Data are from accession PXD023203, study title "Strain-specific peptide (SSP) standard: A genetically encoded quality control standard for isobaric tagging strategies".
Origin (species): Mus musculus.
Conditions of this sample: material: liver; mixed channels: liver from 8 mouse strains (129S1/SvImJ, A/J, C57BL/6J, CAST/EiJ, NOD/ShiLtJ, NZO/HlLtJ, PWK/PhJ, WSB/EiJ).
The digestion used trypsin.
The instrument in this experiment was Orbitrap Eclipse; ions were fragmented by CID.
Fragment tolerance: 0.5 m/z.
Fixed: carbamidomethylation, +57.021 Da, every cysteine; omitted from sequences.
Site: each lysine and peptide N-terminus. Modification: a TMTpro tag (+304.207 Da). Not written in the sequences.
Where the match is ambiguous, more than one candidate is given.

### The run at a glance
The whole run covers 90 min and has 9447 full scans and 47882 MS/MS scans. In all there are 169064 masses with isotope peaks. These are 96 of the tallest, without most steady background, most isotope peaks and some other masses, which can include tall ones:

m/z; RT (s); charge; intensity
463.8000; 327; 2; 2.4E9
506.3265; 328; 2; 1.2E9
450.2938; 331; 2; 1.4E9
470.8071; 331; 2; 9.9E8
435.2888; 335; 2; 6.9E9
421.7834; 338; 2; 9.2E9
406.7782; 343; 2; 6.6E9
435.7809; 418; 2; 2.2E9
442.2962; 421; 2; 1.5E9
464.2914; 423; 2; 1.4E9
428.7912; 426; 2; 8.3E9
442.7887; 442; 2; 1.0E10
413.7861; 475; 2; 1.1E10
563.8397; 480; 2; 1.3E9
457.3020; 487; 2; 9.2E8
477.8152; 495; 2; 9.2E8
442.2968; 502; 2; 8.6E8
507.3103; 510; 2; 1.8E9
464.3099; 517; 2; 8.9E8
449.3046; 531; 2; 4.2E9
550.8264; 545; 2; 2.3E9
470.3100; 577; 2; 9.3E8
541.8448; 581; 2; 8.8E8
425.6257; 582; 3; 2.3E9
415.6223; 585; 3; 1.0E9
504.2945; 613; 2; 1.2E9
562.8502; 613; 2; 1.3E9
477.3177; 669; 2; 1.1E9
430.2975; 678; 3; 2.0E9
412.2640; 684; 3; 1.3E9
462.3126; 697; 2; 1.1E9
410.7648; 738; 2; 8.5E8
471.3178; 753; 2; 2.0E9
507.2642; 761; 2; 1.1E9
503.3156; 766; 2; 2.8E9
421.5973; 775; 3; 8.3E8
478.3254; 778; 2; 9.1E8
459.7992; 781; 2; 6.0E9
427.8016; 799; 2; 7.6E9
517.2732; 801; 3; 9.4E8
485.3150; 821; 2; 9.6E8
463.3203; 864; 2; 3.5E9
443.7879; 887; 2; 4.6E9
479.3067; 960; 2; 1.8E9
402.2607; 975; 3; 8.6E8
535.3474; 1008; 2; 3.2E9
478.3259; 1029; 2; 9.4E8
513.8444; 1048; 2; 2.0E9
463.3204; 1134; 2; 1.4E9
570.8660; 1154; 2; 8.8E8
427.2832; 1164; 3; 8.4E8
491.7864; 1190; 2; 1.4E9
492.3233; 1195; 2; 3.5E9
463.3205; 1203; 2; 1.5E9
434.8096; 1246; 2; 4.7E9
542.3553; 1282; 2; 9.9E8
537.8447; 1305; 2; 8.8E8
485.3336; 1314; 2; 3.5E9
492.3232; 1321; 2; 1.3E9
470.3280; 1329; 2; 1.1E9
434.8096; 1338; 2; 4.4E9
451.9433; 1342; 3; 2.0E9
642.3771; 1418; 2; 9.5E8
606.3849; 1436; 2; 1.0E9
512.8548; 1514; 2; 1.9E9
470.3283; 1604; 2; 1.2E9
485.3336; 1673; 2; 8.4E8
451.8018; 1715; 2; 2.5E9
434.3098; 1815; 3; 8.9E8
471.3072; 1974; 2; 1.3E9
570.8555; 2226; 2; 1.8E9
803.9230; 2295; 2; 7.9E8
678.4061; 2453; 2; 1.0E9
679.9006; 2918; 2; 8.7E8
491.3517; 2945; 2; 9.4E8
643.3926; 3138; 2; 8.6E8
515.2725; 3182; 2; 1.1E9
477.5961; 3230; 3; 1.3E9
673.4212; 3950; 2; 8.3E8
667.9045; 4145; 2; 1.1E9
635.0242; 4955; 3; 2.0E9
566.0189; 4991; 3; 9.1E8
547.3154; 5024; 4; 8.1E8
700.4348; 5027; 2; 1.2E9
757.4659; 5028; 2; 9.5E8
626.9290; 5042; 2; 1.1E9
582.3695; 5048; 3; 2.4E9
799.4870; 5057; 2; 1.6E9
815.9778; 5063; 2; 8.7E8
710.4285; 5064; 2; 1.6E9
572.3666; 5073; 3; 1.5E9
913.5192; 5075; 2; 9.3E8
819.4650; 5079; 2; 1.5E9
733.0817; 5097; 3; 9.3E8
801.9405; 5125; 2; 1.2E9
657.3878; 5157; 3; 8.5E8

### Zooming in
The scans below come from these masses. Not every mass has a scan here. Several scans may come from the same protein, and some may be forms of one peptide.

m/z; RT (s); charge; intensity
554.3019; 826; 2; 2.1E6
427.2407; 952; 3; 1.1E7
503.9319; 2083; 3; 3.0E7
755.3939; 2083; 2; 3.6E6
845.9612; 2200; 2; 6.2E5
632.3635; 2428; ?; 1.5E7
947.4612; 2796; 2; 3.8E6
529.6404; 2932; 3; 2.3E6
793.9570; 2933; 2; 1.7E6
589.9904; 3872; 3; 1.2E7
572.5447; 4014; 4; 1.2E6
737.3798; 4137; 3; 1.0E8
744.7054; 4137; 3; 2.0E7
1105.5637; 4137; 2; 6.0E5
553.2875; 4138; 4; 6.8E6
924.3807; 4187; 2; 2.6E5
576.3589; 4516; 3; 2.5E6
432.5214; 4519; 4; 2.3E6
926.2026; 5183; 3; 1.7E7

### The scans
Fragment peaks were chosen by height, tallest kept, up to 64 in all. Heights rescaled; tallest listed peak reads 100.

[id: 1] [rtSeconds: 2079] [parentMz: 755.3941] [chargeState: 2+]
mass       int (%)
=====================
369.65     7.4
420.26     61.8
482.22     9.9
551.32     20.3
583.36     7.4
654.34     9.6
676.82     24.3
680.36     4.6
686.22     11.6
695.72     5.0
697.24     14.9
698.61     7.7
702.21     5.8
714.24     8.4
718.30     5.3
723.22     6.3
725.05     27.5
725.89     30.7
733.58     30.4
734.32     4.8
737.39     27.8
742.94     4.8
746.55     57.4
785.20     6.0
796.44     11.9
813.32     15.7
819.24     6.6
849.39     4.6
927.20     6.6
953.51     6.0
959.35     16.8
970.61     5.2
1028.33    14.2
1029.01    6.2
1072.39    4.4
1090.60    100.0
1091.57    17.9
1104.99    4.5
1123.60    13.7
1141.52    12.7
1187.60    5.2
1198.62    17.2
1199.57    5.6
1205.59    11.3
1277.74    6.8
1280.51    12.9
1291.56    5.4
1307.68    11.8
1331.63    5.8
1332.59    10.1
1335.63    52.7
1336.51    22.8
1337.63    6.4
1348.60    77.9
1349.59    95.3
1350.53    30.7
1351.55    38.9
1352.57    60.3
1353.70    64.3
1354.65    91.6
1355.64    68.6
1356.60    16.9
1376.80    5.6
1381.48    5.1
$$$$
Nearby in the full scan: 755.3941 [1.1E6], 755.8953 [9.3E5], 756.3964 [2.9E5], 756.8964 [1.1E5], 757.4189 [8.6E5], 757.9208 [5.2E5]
Match: DMYVNTIGHR 99%
Fragment assignments: 420.26 b_1, 482.22 y_4, 551.32 b_2, 583.36 y_5, 680.36 y_6-17, 686.22 a_3, 697.24 y_6, 714.24 b_3, 746.55 precursor-18^2+, 796.44 y_7, 813.32 b_4, 959.35 y_8, 1028.33 b_6, 1072.39 y_9-18, 1090.60 y_9, 1091.57 y_9 isotope, 1123.60 b_7-18, 1141.52 b_7, 1198.62 b_8, 1199.57 b_8 isotope, 1307.68 a_9, 1335.63 b_9, 1336.51 b_9 isotope

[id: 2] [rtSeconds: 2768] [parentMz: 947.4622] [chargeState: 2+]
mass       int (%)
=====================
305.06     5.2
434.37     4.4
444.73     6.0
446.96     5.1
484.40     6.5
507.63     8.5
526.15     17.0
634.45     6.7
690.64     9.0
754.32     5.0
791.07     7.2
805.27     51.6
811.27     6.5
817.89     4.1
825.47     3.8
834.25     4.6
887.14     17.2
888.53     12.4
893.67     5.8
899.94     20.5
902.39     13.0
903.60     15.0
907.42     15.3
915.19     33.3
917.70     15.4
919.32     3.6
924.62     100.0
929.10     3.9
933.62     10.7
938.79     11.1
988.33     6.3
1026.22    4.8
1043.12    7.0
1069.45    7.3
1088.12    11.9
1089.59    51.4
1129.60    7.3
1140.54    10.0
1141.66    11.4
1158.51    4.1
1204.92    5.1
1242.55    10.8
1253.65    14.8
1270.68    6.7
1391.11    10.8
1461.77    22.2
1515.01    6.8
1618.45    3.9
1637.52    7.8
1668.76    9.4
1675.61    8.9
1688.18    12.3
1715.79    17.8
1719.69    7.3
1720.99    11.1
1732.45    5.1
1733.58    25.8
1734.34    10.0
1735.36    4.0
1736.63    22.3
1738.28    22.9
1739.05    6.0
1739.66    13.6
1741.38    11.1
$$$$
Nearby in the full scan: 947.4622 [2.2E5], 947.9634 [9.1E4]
Match: QEQDTYALS[Formyl]SYTR 75%; alternatively QEQDTYALSS[Formyl]YTR 10%; alternatively something unlisted 15%
The doubt is over which residue is modified.
Fragment assignments for the leading candidate: 526.15 y_4, 690.64 b_3, 754.32 y_6, 805.27 b_4, 825.47 y_7, 888.53 b_5-18, 938.79 precursor-18^2+, 988.33 y_8, 1069.45 b_6, 1089.59 y_9, 1140.54 b_7, 1253.65 b_8, 1461.77 y_12, 1719.69 b_12

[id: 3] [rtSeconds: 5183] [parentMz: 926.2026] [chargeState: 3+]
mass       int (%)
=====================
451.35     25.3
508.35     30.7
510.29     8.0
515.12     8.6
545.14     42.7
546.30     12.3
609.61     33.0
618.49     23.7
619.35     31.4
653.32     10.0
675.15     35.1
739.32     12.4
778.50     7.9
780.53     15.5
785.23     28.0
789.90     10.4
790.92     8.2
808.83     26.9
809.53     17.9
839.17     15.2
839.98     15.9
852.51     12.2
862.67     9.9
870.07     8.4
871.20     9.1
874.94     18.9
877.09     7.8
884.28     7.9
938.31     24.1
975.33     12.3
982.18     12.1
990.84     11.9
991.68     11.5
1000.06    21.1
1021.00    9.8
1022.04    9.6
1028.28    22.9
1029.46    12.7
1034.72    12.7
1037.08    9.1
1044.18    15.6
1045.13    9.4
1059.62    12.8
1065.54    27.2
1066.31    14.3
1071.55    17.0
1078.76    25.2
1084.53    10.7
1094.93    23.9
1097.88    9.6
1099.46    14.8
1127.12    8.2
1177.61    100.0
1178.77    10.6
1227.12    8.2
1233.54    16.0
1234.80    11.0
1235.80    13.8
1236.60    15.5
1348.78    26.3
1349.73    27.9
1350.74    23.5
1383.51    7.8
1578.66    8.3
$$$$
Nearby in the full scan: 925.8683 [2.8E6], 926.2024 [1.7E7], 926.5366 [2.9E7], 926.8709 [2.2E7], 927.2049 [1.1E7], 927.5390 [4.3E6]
Match: YTIGLNESLLGIVAPFWFK 90%
Fragment assignments: 451.35 y_1, 739.32 b_4, 789.90 b_12^2+, 839.98 b_13^2+, 852.51 b_5, 874.94 b_14^2+, 1099.46 y_6

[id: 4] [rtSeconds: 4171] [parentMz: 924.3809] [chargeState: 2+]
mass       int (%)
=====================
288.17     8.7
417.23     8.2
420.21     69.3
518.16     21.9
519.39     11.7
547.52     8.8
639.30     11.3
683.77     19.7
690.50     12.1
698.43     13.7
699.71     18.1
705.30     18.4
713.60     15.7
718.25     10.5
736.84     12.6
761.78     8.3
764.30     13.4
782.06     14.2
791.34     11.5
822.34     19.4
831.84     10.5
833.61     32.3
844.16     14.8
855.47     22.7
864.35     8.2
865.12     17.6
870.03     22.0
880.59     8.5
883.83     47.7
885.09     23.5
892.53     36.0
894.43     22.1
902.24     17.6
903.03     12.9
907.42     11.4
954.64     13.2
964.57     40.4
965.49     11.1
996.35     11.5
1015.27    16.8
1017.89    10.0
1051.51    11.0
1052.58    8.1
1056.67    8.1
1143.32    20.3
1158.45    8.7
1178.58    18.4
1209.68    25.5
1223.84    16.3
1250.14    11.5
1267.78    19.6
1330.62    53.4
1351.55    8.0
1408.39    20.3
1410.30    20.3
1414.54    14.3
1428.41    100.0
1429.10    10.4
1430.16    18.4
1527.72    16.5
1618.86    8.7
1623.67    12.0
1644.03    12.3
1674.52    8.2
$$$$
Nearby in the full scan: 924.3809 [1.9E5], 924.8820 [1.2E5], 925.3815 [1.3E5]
Match: DPGMGAMGGMGGGM[Oxidation]GGGM 75%; alternatively something unlisted 25%
Fragment assignments: 420.21 b_1, 639.30 y_8, 705.30 b_4, 833.61 b_6, 964.57 b_7, 965.49 b_7 isotope, 1015.27 y_12, 1143.32 y_14, 1209.68 b_10, 1428.41 y_17, 1527.72 b_14, 1623.67 b_16-18

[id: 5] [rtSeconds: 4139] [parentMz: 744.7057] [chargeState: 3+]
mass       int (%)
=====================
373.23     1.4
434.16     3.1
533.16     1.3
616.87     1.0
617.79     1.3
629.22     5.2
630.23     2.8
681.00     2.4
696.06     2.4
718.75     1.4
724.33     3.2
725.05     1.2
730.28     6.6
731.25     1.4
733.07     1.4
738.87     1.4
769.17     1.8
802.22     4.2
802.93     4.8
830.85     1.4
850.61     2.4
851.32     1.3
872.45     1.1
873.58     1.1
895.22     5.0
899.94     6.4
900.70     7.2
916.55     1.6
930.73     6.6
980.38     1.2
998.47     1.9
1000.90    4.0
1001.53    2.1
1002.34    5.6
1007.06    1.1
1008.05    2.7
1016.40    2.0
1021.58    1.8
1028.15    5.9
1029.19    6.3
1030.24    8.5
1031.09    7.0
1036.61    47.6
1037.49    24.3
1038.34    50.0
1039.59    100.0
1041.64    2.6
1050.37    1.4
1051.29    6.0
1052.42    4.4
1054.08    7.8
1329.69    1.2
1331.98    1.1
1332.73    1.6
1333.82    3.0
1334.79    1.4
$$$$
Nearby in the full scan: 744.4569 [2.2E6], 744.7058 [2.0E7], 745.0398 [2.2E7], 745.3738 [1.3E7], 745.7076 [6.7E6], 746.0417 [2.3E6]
Match: unassigned

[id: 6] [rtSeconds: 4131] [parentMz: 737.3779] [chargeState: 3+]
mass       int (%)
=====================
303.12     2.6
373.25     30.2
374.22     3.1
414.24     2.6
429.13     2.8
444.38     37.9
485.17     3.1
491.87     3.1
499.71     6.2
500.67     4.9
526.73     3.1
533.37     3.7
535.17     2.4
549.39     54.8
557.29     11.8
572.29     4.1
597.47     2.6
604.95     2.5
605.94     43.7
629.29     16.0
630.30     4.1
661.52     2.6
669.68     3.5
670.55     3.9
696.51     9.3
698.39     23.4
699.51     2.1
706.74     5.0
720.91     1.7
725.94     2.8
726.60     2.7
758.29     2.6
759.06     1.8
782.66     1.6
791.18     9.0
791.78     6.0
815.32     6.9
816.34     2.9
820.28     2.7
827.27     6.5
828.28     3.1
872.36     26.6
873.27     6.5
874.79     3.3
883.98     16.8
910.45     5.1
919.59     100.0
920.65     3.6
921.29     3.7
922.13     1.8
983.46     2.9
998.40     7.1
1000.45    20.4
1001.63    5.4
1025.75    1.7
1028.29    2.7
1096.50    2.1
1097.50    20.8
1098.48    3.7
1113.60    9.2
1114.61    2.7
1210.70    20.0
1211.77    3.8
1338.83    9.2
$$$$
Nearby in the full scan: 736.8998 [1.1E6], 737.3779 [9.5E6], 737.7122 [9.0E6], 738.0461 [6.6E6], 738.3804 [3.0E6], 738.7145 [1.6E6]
Match: EVYMGNVIQGGEGQAPTR 99%
Fragment assignments: 373.25 y_3, 374.22 y_3 isotope, 444.38 y_4, 533.37 b_2, 549.39 b_7^2+, 557.29 y_11^2+, 572.29 y_5, 605.94 b_8^2+, 629.29 y_6, 630.30 y_6 isotope, 696.51 b_3, 698.39 b_10^2+, 758.29 y_7, 791.18 b_12^2+, 815.32 y_8, 816.34 y_8 isotope, 827.27 b_4, 828.28 b_4 isotope, 872.36 y_9, 873.27 y_9 isotope, 883.98 b_14^2+, 919.59 b_15^2+, 998.40 b_6, 1000.45 y_10, 1001.63 y_10 isotope, 1097.50 b_7, 1098.48 b_7 isotope, 1113.60 y_11, 1114.61 y_11 isotope, 1210.70 b_8, 1211.77 b_8 isotope, 1338.83 b_9

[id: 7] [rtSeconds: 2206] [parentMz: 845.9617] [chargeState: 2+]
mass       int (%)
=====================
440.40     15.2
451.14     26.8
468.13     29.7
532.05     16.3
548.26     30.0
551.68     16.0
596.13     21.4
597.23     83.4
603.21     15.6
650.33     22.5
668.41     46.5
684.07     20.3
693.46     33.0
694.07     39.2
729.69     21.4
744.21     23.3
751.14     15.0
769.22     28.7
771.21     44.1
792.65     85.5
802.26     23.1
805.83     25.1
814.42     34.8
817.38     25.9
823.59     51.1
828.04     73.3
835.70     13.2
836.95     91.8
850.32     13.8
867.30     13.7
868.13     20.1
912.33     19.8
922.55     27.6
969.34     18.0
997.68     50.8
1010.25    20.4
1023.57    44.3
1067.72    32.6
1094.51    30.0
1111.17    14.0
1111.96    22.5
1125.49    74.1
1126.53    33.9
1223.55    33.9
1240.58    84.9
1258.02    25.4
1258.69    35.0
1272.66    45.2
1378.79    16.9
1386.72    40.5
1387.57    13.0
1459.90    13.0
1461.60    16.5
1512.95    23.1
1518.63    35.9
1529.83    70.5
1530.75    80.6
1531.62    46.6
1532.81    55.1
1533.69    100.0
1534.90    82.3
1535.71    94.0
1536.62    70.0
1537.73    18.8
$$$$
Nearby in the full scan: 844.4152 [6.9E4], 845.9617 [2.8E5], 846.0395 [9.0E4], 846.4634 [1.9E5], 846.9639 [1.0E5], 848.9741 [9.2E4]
Match: YEATVEENK 99%
Fragment assignments: 440.40 a_1, 451.14 y_1, 468.13 b_1, 548.26 y_2-17 or y_7^2+, 597.23 b_2, 650.33 b_3-18, 668.41 b_3, 769.22 b_4, 823.59 y_4, 836.95 precursor-18^2+, 850.32 b_5-18, 922.55 y_5, 997.68 b_6, 1023.57 y_6, 1094.51 y_7, 1223.55 y_8, 1240.58 b_8

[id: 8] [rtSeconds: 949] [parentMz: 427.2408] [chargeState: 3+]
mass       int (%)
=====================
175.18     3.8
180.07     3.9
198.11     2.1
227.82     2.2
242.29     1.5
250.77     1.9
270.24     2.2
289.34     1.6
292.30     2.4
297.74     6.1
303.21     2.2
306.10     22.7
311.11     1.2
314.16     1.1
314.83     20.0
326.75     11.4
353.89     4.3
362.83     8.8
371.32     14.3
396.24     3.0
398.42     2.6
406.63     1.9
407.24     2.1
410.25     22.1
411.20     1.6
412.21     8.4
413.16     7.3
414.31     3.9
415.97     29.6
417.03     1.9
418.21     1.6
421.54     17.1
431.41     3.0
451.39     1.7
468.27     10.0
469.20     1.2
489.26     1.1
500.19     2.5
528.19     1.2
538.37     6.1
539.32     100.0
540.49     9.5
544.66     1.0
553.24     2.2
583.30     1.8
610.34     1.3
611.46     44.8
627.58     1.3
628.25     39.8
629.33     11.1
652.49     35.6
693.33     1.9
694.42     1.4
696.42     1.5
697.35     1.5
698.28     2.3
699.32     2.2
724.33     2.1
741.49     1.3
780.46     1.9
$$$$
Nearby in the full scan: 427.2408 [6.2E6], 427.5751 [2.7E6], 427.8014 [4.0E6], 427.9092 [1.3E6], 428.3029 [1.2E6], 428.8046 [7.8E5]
Match: FSIQHTSR 99%
Fragment assignments: 175.18 y_1, 306.10 y_5-18^2+ or y_5-17^2+, 314.83 y_5^2+, 326.75 b_3^2+, 371.32 y_6^2+, 421.54 precursor-18^3+, 500.19 y_4, 539.32 b_2, 540.49 b_2 isotope, 553.24 b_7^2+, 628.25 y_5, 629.33 y_5 isotope, 652.49 b_3

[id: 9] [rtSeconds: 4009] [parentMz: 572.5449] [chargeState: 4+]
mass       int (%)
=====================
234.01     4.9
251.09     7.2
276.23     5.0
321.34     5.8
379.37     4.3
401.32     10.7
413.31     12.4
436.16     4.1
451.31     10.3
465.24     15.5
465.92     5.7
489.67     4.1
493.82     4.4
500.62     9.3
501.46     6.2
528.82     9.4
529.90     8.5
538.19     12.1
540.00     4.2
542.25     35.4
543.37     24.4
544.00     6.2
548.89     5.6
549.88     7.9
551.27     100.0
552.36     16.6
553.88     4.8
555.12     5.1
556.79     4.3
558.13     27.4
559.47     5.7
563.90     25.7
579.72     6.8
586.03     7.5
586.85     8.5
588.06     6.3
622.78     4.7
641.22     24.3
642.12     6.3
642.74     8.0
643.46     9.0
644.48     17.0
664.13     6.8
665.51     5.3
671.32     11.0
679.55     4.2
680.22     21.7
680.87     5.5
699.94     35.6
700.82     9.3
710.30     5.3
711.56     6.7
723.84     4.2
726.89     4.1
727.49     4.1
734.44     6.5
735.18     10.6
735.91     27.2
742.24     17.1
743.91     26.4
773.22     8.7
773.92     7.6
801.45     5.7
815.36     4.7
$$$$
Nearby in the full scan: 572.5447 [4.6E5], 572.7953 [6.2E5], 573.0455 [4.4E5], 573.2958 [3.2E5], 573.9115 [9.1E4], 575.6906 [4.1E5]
Match: MDIHQAGGGINFTVEHTR 99%
Fragment assignments: 276.23 y_2, 401.32 b_4^2+, 413.31 y_3, 436.16 b_1, 465.24 b_5^2+, 542.25 y_4, 551.27 b_2, 552.36 b_2 isotope, 641.22 y_5, 642.12 y_5 isotope, 642.74 b_10^2+, 644.48 y_12^2+, 680.22 y_13^2+, 699.94 b_11^2+, 742.24 y_6, 743.91 y_14^2+, 801.45 b_4

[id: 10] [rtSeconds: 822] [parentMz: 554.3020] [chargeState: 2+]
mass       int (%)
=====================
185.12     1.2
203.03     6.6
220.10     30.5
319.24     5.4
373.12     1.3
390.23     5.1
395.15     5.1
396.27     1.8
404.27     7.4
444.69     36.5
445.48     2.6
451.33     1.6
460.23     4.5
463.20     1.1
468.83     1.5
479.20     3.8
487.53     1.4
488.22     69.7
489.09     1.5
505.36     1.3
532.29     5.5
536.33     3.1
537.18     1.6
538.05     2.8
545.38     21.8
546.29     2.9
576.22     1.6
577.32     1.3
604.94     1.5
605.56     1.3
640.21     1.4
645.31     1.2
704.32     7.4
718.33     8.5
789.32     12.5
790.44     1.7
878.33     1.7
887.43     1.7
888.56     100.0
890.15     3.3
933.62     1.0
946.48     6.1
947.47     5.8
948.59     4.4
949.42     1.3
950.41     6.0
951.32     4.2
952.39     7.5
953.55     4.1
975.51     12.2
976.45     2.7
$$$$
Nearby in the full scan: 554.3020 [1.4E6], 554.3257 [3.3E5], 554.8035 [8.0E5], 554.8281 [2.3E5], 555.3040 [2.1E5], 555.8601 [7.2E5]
Match: VQGEAVSN 99%
Fragment assignments: 203.03 y_2-17, 220.10 y_2, 319.24 y_3, 390.23 y_4, 404.27 b_1, 532.29 b_2, 545.38 precursor-18^2+, 704.32 y_7, 718.33 b_4, 789.32 b_5, 790.44 b_5 isotope, 888.56 b_6, 975.51 b_7, 976.45 b_7 isotope

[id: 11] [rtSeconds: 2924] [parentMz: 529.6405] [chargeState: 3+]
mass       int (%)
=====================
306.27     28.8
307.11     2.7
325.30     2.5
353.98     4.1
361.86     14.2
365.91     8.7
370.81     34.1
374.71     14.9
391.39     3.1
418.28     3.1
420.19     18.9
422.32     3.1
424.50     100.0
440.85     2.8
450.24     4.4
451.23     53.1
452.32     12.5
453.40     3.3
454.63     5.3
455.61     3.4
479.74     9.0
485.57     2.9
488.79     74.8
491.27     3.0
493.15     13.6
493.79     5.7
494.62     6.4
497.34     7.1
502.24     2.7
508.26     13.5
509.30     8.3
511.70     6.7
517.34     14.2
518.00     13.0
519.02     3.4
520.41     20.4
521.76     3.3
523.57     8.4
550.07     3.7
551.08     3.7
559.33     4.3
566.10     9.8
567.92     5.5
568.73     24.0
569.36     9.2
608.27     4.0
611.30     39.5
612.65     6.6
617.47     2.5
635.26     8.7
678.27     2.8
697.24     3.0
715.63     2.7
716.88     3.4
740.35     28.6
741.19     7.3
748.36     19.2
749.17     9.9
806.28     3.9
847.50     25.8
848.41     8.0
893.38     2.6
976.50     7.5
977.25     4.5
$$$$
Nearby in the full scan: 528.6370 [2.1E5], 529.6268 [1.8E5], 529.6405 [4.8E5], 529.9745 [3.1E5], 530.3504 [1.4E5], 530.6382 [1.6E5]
Match: AGTTLVECK 99%
Fragment assignments: 306.27 y_2^2+, 365.91 b_5-18^2+, 370.81 y_3^2+, 374.71 b_5^2+, 420.19 y_4^2+, 424.50 b_6^2+, 451.23 y_1, 452.32 y_1 isotope, 479.74 b_7-18^2+, 488.79 b_7^2+, 523.57 precursor-18^3+, 568.73 b_8^2+ or y_7-18^2+, 611.30 y_2, 635.26 b_4, 740.35 y_3, 741.19 y_3 isotope, 748.36 b_5, 749.17 b_5 isotope, 847.50 b_6, 848.41 b_6 isotope, 976.50 b_7

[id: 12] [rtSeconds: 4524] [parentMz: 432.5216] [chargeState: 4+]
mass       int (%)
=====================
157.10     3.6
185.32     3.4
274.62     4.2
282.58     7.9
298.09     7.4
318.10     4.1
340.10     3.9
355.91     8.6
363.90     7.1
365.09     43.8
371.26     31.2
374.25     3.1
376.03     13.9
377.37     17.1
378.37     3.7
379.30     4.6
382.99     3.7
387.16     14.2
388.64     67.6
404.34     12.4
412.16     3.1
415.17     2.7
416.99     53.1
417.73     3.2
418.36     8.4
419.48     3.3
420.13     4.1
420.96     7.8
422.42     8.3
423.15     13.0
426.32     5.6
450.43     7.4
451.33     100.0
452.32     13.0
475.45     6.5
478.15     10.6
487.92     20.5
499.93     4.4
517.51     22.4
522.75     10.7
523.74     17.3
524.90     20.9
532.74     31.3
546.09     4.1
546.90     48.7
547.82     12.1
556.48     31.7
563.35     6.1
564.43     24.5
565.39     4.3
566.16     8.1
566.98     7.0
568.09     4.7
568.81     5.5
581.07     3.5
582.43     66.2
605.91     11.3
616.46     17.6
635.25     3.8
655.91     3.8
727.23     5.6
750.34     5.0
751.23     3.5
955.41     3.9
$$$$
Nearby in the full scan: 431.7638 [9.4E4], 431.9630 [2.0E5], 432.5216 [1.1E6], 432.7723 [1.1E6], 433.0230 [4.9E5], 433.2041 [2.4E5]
Match: IVVHMAHALK 99%
Fragment assignments: 365.09 b_7^3+, 371.26 y_7^3+, 377.37 b_4^2+, 387.16 y_4^2+, 388.64 b_8^3+, 404.34 y_8^3+, 418.36 b_1, 419.48 b_1 isotope, 422.42 y_5^2+, 451.33 y_1, 452.32 y_1 isotope, 478.15 b_6^2+, 487.92 y_6^2+, 517.51 b_2, 546.90 b_7^2+, 556.48 y_7^2+, 564.43 y_2, 565.39 y_2 isotope, 582.43 b_8^2+, 605.91 y_8^2+, 616.46 b_3

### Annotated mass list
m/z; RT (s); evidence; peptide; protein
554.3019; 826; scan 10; VQGEAVSN; Naca
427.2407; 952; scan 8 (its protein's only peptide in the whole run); FSIQHTSR; Ig-like domain-containing protein (Q3U4D2) (rests on one peptide)
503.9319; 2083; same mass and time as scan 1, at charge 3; DMYVNTIGHR; Eci1
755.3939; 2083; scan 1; DMYVNTIGHR; Eci1
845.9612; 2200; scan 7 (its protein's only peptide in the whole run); YEATVEENK; Mycbp (rests on one peptide)
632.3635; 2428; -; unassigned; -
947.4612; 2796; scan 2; QEQDTYALS[Formyl]SYTR (site uncertain); Acat1
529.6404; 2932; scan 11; AGTTLVECK; Amdhd1
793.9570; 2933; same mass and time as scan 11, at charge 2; AGTTLVECK; Amdhd1
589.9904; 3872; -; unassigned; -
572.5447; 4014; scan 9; MDIHQAGGGINFTVEHTR; Amdhd1
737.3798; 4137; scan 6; EVYMGNVIQGGEGQAPTR; Acat1
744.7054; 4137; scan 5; unassigned; -
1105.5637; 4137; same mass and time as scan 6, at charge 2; EVYMGNVIQGGEGQAPTR; Acat1
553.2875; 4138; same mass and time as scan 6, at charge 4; EVYMGNVIQGGEGQAPTR; Acat1
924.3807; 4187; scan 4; DPGMGAMGGMGGGM[Oxidation]GGGM (uncertain); Hspd1, if the peptide is right
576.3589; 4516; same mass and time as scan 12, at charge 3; IVVHMAHALK; Acat1
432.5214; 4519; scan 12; IVVHMAHALK; Acat1
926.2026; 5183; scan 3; YTIGLNESLLGIVAPFWFK; Eci1

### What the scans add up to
- Scans 1 and 3: 2 peptides of Enoyl-CoA delta isomerase 1, mitochondrial (Eci1, P42125). These scans cover residues 159-187 of its 289 residues.
- Scans 2, 6 and 12: 3 peptides of Acetyl-CoA acetyltransferase, mitochondrial (Acat1, Q8QZT1). These scans cover residues 85-102, 206-218 and 391-400 of its 424 residues.
- Scans 9 and 11: 2 peptides of Probable imidazolonepropionase (Amdhd1, Q9DBA8). These scans cover residues 110-127 and 148-156 of its 426 residues.